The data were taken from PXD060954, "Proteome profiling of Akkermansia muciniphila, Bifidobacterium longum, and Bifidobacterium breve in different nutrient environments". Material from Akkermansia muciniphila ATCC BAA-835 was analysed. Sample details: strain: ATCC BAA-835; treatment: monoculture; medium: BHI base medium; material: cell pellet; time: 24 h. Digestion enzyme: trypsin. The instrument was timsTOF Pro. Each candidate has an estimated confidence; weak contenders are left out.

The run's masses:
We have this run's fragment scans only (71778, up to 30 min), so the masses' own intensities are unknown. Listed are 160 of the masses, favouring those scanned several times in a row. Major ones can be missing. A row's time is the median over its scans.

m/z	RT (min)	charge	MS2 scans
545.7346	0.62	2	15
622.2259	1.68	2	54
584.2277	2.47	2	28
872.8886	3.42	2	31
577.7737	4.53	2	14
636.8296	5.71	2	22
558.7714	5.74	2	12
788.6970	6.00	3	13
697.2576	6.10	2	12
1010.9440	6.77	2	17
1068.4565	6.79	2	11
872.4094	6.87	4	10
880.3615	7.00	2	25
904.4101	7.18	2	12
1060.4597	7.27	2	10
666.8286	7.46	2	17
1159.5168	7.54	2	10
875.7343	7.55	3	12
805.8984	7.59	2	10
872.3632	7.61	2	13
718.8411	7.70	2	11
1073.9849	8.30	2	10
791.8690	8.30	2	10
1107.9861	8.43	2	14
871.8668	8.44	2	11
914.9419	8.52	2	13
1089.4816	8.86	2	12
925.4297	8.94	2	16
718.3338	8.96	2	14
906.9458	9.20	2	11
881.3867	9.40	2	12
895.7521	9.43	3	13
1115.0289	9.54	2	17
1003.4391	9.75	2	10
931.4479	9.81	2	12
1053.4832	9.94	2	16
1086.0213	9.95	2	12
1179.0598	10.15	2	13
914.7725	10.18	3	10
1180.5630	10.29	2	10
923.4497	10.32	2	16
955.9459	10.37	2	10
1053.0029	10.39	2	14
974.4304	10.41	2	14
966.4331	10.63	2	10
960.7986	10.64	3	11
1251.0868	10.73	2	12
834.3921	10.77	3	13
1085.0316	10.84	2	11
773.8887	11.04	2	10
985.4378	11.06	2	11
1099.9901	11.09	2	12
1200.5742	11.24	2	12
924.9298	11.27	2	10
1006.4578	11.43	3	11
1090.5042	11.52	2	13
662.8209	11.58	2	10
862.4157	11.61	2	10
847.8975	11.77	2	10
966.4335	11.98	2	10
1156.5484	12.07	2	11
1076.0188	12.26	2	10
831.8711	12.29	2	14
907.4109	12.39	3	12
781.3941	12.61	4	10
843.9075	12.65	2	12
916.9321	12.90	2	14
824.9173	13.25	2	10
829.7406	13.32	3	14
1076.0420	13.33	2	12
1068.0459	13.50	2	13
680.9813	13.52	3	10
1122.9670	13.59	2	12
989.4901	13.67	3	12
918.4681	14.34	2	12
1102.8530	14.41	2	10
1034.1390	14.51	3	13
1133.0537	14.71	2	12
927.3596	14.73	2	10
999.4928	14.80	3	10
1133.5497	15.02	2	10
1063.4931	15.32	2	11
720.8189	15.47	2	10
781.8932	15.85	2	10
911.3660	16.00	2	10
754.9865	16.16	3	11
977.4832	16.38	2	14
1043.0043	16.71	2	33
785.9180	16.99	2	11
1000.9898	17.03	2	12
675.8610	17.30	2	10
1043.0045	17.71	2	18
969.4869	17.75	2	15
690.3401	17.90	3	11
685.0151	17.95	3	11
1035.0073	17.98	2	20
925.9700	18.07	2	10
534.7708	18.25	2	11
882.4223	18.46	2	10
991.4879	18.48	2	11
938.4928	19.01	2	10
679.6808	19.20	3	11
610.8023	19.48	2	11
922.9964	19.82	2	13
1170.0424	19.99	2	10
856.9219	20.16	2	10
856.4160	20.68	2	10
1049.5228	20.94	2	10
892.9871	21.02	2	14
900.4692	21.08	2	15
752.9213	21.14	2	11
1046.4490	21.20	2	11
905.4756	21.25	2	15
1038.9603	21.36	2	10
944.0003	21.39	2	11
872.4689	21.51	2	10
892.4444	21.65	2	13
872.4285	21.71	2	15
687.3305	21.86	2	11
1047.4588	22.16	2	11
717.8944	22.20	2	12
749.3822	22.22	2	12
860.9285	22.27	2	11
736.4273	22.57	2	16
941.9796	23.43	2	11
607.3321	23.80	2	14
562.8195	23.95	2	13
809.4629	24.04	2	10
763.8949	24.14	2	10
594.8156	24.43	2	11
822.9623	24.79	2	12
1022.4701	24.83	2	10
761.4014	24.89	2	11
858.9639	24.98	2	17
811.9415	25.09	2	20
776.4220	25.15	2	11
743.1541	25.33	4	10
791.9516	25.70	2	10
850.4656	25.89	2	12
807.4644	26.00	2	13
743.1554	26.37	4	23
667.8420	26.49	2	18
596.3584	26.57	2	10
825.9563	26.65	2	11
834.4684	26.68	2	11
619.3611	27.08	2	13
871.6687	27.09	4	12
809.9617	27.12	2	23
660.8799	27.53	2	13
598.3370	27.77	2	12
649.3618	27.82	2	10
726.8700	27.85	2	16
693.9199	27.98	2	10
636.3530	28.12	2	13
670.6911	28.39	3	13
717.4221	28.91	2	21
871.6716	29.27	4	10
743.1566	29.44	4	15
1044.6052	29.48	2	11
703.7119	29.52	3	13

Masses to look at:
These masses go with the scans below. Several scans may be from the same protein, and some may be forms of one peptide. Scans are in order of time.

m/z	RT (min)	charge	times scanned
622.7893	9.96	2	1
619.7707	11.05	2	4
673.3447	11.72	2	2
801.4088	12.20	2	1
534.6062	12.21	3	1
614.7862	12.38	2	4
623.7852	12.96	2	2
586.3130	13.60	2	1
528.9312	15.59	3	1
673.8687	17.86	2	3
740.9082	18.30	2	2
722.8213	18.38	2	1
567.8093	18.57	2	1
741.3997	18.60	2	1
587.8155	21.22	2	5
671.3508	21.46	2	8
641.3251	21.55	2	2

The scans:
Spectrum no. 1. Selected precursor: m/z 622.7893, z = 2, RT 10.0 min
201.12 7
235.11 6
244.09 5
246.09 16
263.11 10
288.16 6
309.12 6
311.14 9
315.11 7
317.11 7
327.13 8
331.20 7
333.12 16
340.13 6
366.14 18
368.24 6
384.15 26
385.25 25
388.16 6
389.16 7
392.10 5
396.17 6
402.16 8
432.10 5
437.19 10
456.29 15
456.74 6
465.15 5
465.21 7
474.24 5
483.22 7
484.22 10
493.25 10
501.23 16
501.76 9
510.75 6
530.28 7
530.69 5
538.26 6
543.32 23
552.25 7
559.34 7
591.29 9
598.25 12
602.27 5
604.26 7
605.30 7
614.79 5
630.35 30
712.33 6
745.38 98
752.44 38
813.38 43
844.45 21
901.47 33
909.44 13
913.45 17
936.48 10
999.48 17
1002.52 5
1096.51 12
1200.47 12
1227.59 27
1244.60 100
Marked peaks:
y3 +PSK	331.20
y6 +YM[Oxidation]A	712.33
y7 +T	813.38
y9 +SV	999.48
b2 +MN	246.09
b3 +S	333.12
y10-NH3	1096.51
b3-H2O	315.11
Putative peptide: MNSVTYM[Oxidation]APSK (0.90)
Protein: cysteine-S-conjugate beta-lyase (Amuc_2102, B2UPN3)
Another precursor seems to contribute: EGGTGVNSSAPIR, 2+, precursor 622.81. Ions: b3 244.09, y3 385.25, b5 402.16, y4 456.29, b6 501.23, y5 543.32, y6 630.35

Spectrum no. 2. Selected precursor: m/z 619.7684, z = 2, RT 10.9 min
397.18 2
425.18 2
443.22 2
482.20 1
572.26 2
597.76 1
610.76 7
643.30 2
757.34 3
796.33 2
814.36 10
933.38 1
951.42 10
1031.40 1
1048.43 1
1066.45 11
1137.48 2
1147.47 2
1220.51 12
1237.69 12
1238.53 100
Marked peaks: no ion series assigned
Putative peptide: unknown

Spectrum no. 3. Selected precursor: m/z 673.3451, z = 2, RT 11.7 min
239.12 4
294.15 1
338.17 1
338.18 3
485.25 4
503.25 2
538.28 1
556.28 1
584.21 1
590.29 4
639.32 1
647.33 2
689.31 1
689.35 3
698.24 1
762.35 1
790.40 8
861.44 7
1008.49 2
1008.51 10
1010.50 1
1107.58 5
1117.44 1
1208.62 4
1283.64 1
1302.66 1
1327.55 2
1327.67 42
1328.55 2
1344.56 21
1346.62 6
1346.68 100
Marked peaks:
y4	503.25
y5 +S	590.29
y6 +V	689.35
y7 +T	790.40
y8 +A	861.44
y9 +F	1008.51
y10 +V	1107.58
y11 +T	1208.62
b2 +HT	239.12
b3 +V	338.18
b4 +F	485.25
b5 +A	556.28
b5-H2O	538.28
b6-H2O	639.32
Putative peptide: HTVFATVSEQAR (0.99)
Protein: cysteine-S-conjugate beta-lyase (Amuc_2102, B2UPN3)

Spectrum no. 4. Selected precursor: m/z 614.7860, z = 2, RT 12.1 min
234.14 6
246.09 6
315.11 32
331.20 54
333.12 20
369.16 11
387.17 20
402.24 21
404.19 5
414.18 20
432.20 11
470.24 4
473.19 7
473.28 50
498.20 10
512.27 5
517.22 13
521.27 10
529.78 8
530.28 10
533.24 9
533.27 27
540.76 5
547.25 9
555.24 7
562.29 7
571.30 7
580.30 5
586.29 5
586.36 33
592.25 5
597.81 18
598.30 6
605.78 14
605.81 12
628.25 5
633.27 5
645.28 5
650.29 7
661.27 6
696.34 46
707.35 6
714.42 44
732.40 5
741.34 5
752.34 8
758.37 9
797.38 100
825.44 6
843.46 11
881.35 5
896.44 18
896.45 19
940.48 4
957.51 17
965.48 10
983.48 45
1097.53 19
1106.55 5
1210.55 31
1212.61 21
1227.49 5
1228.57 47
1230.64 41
Against scan 1, the neutral mass is about 16.01 Da lighter. Recurring here: scan 1's b2, b3 and y3. Moved by the same mass: that scan's y7 to 797.38, y9 to 983.48.
Marked peaks:
y2 +SK	234.14
y3 +P	331.20
y4 +A	402.24
y5 +M	533.27
y6 +Y	696.34
y7 +T	797.38
y8 +V	896.45
y9 +S	983.48
y10 +N	1097.53
b2 +MN	246.09
b3 +S	333.12
b5 +VT	533.24
y9-H2O	965.48
b3-H2O	315.11
b4-H2O	414.18
b8-NH3	881.35
precursor-H2O++	605.78
precursor	1228.57
internal MAPS	387.17
Putative peptide: MNSVTYMAPSK (0.99)
Protein: cysteine-S-conjugate beta-lyase (Amuc_2102, B2UPN3)

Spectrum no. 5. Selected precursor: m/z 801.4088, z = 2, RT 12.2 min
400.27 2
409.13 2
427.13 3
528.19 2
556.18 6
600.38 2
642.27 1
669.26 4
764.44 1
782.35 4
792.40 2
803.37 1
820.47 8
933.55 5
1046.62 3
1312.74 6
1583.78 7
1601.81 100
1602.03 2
Marked peaks:
y3 +KPR	400.27
y5 +TV	600.38
y7 +GY	820.47
y8 +L	933.55
y9 +I	1046.62
y11 +HE	1312.74
b4	556.18
b5 +I	669.26
b6 +L	782.35
b3-H2O	409.13
a4	528.19
precursor-H2O++	792.40
precursor	1601.81
Putative peptide: C[Carbamidomethyl]EHEILGYTVKPR (0.99)
Protein: cysteine-S-conjugate beta-lyase (Amuc_2102, B2UPN3)

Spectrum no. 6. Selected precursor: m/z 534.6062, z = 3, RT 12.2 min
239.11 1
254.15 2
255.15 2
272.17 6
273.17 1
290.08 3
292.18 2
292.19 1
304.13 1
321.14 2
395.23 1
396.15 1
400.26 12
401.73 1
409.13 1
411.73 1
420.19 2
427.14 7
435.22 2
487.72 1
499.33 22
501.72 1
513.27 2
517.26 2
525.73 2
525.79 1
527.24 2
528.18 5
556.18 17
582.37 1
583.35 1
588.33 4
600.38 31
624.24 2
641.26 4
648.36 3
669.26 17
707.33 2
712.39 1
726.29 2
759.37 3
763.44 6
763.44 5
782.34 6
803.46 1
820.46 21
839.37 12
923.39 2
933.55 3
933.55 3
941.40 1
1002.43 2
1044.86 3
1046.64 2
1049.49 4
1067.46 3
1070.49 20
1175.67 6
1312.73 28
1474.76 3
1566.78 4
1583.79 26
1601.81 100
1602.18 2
The same neutral mass as scan 5, at another charge and at about the same time. Shared peaks include that scan's b5, b6, y3, y5, y7, y8, y9 and y11.
Marked peaks:
y2 +PR	272.17
y3 +K	400.26
y4 +V	499.33
y5 +T	600.38
y6 +Y	763.44
y7 +G	820.46
y8 +L	933.55
y9 +I	1046.64
y10 +E	1175.67
y10++	588.33
y11 +H	1312.73
b2 +C[Carbamidomethyl]E	290.08
b3 +H	427.14
b4 +E	556.18
b5 +I	669.26
b6 +L	782.34
b7 +G	839.37
b7++	420.19
b8 +Y	1002.43
b8++	501.72
y2-NH3	255.15
y5-H2O	582.37
y5-NH3	583.35
y5-NH3++	292.18
y7-H2O++	401.73
y11-NH3++	648.36
y12-H2O++	712.39
b3-H2O	409.13
a4	528.18
precursor	1601.81
internal EHE	396.15
internal LGYT	435.22
Putative peptide: C[Carbamidomethyl]EHEILGYTVKPR (0.99)
Protein: cysteine-S-conjugate beta-lyase (Amuc_2102, B2UPN3)

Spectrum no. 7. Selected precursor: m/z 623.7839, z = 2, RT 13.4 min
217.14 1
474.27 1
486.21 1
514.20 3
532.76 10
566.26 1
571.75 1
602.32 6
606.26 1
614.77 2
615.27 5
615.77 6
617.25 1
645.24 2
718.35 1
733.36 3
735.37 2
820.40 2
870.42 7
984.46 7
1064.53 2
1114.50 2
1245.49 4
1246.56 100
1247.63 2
Marked peaks:
y4	474.27
y5 +Q	602.32
y6 +M	733.36
y7 +H	870.42
y8 +N	984.46
y9++ +F	566.26
b4	514.20
b5 +M	645.24
y9-NH3	1114.50
a4	486.21
a5	617.25
precursor-H2O++	614.77
precursor-NH3++	615.27
precursor	1246.56
precursor-NH3++ 13C	615.77
Putative peptide: DFNHMQEAVR (0.99)
Protein: cysteine-S-conjugate beta-lyase (Amuc_2102, B2UPN3)

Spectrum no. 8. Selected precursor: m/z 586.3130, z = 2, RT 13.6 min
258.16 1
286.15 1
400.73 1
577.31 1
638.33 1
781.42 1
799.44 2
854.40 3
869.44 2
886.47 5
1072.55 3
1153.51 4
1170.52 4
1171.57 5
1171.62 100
Marked peaks:
y6	799.44
y7 +S	886.47
y8 +W	1072.55
b2 +VW	286.15
y6-H2O	781.42
y7-NH3	869.44
a2	258.16
precursor-H2O++	577.31
precursor	1171.62
Putative peptide: VWSPEELRR (0.90)
Protein: cysteine-S-conjugate beta-lyase (Amuc_2102, B2UPN3)

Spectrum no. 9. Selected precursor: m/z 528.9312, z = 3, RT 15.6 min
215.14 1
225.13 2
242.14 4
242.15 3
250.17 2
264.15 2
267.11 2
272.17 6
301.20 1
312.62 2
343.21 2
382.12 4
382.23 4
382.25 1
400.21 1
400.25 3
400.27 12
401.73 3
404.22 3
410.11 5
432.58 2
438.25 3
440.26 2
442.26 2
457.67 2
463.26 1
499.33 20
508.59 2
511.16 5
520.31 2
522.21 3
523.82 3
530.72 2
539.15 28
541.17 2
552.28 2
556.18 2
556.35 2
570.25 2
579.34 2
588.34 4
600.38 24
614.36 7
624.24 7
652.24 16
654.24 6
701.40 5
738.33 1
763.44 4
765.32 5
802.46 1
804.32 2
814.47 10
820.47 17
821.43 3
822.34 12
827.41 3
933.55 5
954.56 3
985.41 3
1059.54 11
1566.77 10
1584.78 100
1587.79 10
Relative to scan 6, the neutral mass is about 17.03 Da lighter. Shared peaks include that scan's y2, y3, y4, y5, y6, y7, y8 and y10++. Moved by the same mass: scan 6's b3 to 410.11, b4 to 539.15, b5 to 652.24, b6 to 765.32, b7 to 822.34.
Marked peaks:
y2 +PR	272.17
y3 +K	400.27
y4 +V	499.33
y4++	250.17
y5 +T	600.38
y6 +Y	763.44
y6++	382.23
y7 +G	820.47
y8 +L	933.55
y9++ +I	523.82
y10++ +E	588.34
y11+++ +H	438.25
b3 +C[Pyro-carbamidomethyl]EH	410.11
b4 +E	539.15
b5 +I	652.24
b6 +L	765.32
b7 +G	822.34
b8 +Y	985.41
y3-H2O	382.25
y7-H2O	802.46
y7-H2O++	401.73
y10-H2O++	579.34
b7-H2O	804.32
a3	382.12
a4	511.16
a5	624.24
precursor	1584.78
Putative peptide: C[Pyro-carbamidomethyl]EHEILGYTVKPR (0.70); alternatively none of these (0.30)
Protein: cysteine-S-conjugate beta-lyase (Amuc_2102, B2UPN3), if the peptide is right

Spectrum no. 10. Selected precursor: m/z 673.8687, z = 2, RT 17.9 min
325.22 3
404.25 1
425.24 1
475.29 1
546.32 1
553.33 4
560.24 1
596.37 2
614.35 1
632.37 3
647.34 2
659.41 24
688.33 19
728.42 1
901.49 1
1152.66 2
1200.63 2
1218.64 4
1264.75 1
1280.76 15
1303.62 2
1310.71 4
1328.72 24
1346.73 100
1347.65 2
Marked peaks: no ion series assigned
Putative peptide: unassigned

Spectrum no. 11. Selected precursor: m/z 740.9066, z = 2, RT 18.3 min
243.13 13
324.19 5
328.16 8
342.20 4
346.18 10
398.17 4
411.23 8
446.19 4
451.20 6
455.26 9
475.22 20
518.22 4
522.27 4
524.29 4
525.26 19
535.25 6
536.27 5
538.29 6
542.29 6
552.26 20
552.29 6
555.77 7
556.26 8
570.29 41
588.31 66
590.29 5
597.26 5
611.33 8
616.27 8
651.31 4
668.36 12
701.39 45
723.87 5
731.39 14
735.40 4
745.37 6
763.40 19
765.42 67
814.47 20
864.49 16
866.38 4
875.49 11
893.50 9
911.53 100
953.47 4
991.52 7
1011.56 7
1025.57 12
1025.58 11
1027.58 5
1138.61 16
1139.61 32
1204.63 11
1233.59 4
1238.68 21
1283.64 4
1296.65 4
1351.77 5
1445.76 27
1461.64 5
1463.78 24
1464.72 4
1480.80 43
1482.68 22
Marked peaks:
y3 +NGR	346.18
y4 +E	475.22
y5 +L	588.31
y6 +I	701.39
y7 +L	814.47
y8 +P	911.53
y9 +N	1025.57
y10 +N	1139.61
y11 +V	1238.68
y12 +I	1351.77
b2 +EI	243.13
b3 +V	342.20
b5 +NN	570.29
b8 +PLI	893.50
y11-NH3++	611.33
b3-H2O	324.19
b7-NH3	763.40
b8-H2O	875.49
a5	542.29
precursor	1480.80
internal VNN	328.16
Putative peptide: EIVNNPLILENGR (0.60); alternatively EIVNNPLLLENGR (0.35)
The sequence fits with Ile and with Leu.
Protein: cysteine-S-conjugate beta-lyase (Amuc_2102, B2UPN3)
Another precursor seems to contribute: AFSYFVPPQAQPK, 2+, precursor 740.38. Ions: b5 616.27, y7 765.42, y8 864.49, y9 1011.56

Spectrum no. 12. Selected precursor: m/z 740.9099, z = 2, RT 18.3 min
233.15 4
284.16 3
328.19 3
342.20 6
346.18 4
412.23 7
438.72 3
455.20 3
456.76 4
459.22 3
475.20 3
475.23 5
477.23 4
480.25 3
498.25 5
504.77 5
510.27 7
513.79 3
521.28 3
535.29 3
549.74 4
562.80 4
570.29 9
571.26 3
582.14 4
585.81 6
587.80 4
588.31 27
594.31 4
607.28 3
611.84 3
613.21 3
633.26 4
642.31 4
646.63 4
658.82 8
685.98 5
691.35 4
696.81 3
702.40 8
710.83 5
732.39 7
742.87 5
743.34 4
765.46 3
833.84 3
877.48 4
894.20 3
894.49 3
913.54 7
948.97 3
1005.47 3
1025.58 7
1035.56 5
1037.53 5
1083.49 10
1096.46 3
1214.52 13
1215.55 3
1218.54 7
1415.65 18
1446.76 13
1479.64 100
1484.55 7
Marked peaks:
y3 +NGR	346.18
y4 +E	475.23
y5 +L	588.31
y9	1025.58
b3 +EIV	342.20
b5 +NN	570.29
y8-NH3	894.49
y9-NH3++	504.77
precursor-NH3++	732.39
Putative peptide: EIVNNPLILENGR (0.60); alternatively EIVNNPLLLENGR (0.35)
The sequence fits with Ile and with Leu.
Protein: cysteine-S-conjugate beta-lyase (Amuc_2102, B2UPN3)

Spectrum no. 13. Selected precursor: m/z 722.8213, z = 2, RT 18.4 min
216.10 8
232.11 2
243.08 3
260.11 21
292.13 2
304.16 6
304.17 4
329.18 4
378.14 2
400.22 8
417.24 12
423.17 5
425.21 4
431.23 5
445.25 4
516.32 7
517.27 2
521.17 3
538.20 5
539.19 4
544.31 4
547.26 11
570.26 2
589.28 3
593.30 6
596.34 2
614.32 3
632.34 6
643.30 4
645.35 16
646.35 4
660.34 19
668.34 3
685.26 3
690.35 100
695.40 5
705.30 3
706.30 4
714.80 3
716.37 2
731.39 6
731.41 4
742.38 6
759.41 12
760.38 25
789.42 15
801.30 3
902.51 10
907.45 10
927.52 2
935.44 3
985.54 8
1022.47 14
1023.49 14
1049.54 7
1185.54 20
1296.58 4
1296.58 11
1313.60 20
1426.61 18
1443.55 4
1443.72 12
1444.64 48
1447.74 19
Marked peaks:
y2 +ER	304.16
y3 +I	417.24
y4 +V	516.32
y5 +E	645.35
y6 +D	760.38
y7 +F	907.45
y8 +D	1022.47
y9 +Y	1185.54
y10 +Q	1313.60
b2 +MQ	260.11
b3 +Y	423.17
b4 +D	538.20
b5 +F	685.26
y3-NH3	400.22
y6-H2O	742.38
y10-NH3	1296.58
b2-NH3	243.08
b4-NH3	521.17
a2	232.11
precursor	1444.64
Putative peptide: MQYDFDEVIER (0.99)
Protein: cysteine-S-conjugate beta-lyase (Amuc_2102, B2UPN3)

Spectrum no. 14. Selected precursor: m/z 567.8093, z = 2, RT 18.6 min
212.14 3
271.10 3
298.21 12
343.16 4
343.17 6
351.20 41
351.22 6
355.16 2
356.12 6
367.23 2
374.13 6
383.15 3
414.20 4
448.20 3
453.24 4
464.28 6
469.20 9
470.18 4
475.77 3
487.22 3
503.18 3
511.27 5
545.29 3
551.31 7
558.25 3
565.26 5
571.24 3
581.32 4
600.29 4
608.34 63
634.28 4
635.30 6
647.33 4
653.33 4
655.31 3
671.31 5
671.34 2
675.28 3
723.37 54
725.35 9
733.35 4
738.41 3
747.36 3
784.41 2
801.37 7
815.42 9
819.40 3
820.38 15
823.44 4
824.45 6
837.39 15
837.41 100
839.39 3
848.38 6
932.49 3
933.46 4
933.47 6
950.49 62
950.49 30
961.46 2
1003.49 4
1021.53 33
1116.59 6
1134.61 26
Marked peaks:
y3 +FGK	351.20
y5 +SI	551.31
y6 +G	608.34
y7 +D	723.37
y8 +N	837.41
y9 +L	950.49
y10 +A	1021.53
y10++	511.27
b3 +LAL	298.21
b7	671.34
b8 +I	784.41
y8-H2O	819.40
y8-NH3	820.38
y9-H2O	932.49
y9-NH3	933.47
b7-H2O	653.33
precursor	1134.61
internal NDGS	374.13
internal ALND	414.20
Putative peptide: LALNDGSIFGK (0.99)
Protein: cysteine-S-conjugate beta-lyase (Amuc_2102, B2UPN3)

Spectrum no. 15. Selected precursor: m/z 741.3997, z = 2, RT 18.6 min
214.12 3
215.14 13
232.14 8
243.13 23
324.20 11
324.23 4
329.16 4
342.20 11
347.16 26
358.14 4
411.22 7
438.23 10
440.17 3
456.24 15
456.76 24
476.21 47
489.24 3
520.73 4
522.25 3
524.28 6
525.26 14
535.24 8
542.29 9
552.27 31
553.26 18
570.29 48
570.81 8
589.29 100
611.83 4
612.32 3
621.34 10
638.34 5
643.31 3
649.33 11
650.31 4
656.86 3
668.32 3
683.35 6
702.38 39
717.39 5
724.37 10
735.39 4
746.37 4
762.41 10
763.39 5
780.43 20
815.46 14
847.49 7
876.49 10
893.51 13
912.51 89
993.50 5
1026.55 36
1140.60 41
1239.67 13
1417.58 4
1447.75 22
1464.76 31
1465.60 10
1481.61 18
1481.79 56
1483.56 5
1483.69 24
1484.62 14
Marked peaks:
y3 +N[Deamidated]GR	347.16
y4 +E	476.21
y5 +L	589.29
y6 +I	702.38
y7 +L	815.46
y8 +P	912.51
y8++	456.76
y9 +N	1026.55
y10 +N	1140.60
y10++	570.81
y11 +V	1239.67
b2 +EI	243.13
b3 +V	342.20
b4 +N	456.24
b5 +N	570.29
b7 +PL	780.43
b8 +I	893.51
y11-NH3++	611.83
b4-H2O	438.23
b5-NH3	553.26
b6-H2O	649.33
b6-NH3	650.31
b7-H2O	762.41
a2	215.14
a5	542.29
precursor	1481.79
Putative peptide: EIVNNPLILEN[Deamidated]GR (0.65); alternatively EIVNNPLLLEN[Deamidated]GR (0.30)
The sequence fits with Ile and with Leu.
Protein: cysteine-S-conjugate beta-lyase (Amuc_2102, B2UPN3)

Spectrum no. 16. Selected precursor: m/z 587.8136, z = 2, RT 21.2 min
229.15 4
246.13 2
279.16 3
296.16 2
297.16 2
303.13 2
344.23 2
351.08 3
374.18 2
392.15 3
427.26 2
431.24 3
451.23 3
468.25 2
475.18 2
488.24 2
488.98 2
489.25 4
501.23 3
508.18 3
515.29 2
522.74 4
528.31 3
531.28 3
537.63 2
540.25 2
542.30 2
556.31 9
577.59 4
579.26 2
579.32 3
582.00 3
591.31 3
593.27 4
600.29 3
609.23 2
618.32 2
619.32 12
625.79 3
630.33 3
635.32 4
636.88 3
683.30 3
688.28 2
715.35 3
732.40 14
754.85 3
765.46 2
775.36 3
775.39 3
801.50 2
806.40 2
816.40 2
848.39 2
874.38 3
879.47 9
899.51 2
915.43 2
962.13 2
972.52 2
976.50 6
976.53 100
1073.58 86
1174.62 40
Marked peaks:
y5	619.32
y6 +I	732.40
y7 +F	879.47
y8 +P	976.53
y9 +P	1073.58
b3 +TPP	296.16
b5 +FI	556.31
b7 +ME	816.40
y7-H2O++	431.24
a5	528.31
precursor-NH3++	579.32
precursor	1174.62
internal IME	374.18
Putative peptide: TPPFIMEAIR (0.99)
Protein: cysteine-S-conjugate beta-lyase (Amuc_2102, B2UPN3)

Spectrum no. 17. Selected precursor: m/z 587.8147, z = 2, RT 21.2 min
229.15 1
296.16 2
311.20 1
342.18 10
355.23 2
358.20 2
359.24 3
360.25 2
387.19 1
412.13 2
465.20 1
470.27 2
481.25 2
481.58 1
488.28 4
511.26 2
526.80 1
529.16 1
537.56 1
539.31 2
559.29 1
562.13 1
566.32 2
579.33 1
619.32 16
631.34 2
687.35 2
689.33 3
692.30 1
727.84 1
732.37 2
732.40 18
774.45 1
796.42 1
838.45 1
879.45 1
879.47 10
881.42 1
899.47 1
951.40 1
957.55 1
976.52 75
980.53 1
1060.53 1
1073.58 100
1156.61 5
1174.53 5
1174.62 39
The same precursor as scan 16 and at about the same time. Recurring here: scan 16's b3, y5, y6, y7, y8 and y9.
Marked peaks:
y3 +AIR	359.24
y4 +E	488.28
y5 +M	619.32
y6 +I	732.40
y7 +F	879.47
y8 +P	976.52
y9 +P	1073.58
b3 +TPP	296.16
b6 +FIM	687.35
y4-H2O	470.27
precursor	1174.62
internal PPF	342.18
internal PFIMEA	689.33
Putative peptide: TPPFIMEAIR (0.99)
Protein: cysteine-S-conjugate beta-lyase (Amuc_2102, B2UPN3)

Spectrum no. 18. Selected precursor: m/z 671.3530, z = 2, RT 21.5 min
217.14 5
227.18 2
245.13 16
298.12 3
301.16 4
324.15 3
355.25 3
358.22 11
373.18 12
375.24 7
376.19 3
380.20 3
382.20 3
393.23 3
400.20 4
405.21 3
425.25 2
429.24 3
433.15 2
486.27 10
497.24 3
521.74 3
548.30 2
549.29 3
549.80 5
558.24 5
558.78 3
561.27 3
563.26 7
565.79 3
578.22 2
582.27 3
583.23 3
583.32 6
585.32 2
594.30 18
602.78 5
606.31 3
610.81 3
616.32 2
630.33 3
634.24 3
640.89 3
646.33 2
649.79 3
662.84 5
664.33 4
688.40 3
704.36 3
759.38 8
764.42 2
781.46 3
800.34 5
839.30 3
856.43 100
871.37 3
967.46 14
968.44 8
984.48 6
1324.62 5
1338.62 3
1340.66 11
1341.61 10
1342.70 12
Marked peaks:
y3 +HPF	400.20
y4 +Y	563.26
y6 +PV	759.38
y6++	380.20
y7 +P	856.43
y8 +Q	984.48
y9++ +I	549.29
b2 +IM	245.13
b3 +I	358.22
b4 +Q	486.27
b5 +P	583.32
y8-NH3	967.46
y10-NH3++	606.31
a2	217.14
precursor-NH3++	662.84
internal PPVYH	594.30
Putative peptide: IMIQPPVYHPF (0.99)
Protein: cysteine-S-conjugate beta-lyase (Amuc_2102, B2UPN3)

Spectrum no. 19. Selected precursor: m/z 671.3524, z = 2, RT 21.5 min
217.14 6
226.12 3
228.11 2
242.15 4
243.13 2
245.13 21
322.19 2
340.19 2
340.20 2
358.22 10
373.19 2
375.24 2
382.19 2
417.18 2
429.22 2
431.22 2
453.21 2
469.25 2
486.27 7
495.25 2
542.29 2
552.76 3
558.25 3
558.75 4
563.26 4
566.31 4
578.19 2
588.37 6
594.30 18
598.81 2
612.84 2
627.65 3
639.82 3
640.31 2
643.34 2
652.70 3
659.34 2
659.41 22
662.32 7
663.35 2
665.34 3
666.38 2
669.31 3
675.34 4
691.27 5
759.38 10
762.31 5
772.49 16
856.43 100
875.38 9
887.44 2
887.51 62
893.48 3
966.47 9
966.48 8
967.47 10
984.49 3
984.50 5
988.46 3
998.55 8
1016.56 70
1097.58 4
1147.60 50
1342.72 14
The same precursor as scan 18 and at about the same time. Shared peaks include that scan's b2, b3, b4, y4, y6, y7 and y8.
Marked peaks:
y4	563.26
y5 +V	662.32
y6 +P	759.38
y7 +P	856.43
y8 +Q	984.50
y9 +I	1097.58
b2 +IM	245.13
b3 +I	358.22
b4 +Q	486.27
y8-NH3	967.47
b3-H2O	340.20
b4-NH3	469.25
b5-NH3	566.31
b6-NH3	663.35
a2	217.14
internal MIQ	373.19
Putative peptide: IMIQPPVYHPF (0.99)
Protein: cysteine-S-conjugate beta-lyase (Amuc_2102, B2UPN3)

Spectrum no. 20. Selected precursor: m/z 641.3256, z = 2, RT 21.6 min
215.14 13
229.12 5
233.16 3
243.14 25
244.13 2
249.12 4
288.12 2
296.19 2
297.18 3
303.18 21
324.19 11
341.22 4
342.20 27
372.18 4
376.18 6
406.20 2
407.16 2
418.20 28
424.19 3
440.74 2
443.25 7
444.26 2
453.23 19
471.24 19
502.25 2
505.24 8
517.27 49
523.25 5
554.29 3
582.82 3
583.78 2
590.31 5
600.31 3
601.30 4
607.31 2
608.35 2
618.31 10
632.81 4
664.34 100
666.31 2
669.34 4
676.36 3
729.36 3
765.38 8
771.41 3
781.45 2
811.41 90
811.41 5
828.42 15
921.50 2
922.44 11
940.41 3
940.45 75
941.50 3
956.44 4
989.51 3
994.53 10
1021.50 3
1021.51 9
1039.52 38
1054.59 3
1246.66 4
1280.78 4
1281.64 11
Marked peaks:
y3 +GAR	303.18
y4 +D	418.20
y5 +V	517.27
y6 +F	664.34
y7 +F	811.41
y8 +E	940.45
y9 +V	1039.52
b2 +EL	243.14
b3 +V	342.20
b4 +E	471.24
b5 +F	618.31
b6 +F	765.38
y8-H2O	922.44
y9-H2O	1021.51
b3-H2O	324.19
b4-H2O	453.23
a2	215.14
a4	443.25
a5	590.31
precursor-NH3++	632.81
precursor	1281.64
internal VE	229.12
internal EFF	424.19
internal VEFF	523.25
Putative peptide: ELVEFFVDGAR (0.99)
Protein: cysteine-S-conjugate beta-lyase (Amuc_2102, B2UPN3)
Another precursor seems to contribute: VQIIGFGTFATK, 2+, precursor 641.36. Ions: b3 341.22, y7 771.41, y8 828.42, y9 941.50, y10 1054.59

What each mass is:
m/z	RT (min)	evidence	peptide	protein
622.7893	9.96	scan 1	MNSVTYM[Oxidation]APSK	cysteine-S-conjugate beta-lyase (B2UPN3)
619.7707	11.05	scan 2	not assigned	-
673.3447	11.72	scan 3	HTVFATVSEQAR	cysteine-S-conjugate beta-lyase (B2UPN3)
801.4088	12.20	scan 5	C[Carbamidomethyl]EHEILGYTVKPR	cysteine-S-conjugate beta-lyase (B2UPN3)
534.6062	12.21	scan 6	C[Carbamidomethyl]EHEILGYTVKPR	cysteine-S-conjugate beta-lyase (B2UPN3)
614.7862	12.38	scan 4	MNSVTYMAPSK	cysteine-S-conjugate beta-lyase (B2UPN3)
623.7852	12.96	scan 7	DFNHMQEAVR	cysteine-S-conjugate beta-lyase (B2UPN3)
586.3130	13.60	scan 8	VWSPEELRR	cysteine-S-conjugate beta-lyase (B2UPN3)
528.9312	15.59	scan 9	C[Pyro-carbamidomethyl]EHEILGYTVKPR (uncertain)	cysteine-S-conjugate beta-lyase (B2UPN3), if the peptide is right
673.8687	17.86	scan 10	not assigned	-
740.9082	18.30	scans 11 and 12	EIVNNPLILENGR (I or L uncertain)	cysteine-S-conjugate beta-lyase (B2UPN3)
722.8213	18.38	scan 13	MQYDFDEVIER	cysteine-S-conjugate beta-lyase (B2UPN3)
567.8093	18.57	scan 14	LALNDGSIFGK	cysteine-S-conjugate beta-lyase (B2UPN3)
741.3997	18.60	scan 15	EIVNNPLILEN[Deamidated]GR (I or L uncertain)	cysteine-S-conjugate beta-lyase (B2UPN3)
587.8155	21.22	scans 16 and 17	TPPFIMEAIR	cysteine-S-conjugate beta-lyase (B2UPN3)
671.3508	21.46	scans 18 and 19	IMIQPPVYHPF	cysteine-S-conjugate beta-lyase (B2UPN3)
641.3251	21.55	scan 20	ELVEFFVDGAR	cysteine-S-conjugate beta-lyase (B2UPN3)

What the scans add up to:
- Scans 1, 3, 4, 5, 6, 7, 8, 11, 12, 13, 14, 15, 16, 17, 18, 19 and 20: 11 peptides of cysteine-S-conjugate beta-lyase (Amuc_2102, B2UPN3). These scans cover residues 1-11, 43-52, 55-67, 114-124, 134-146, 150-159, 176-184, 212-234 and 339-360 of its 400 residues. Scan 9 may belong here too.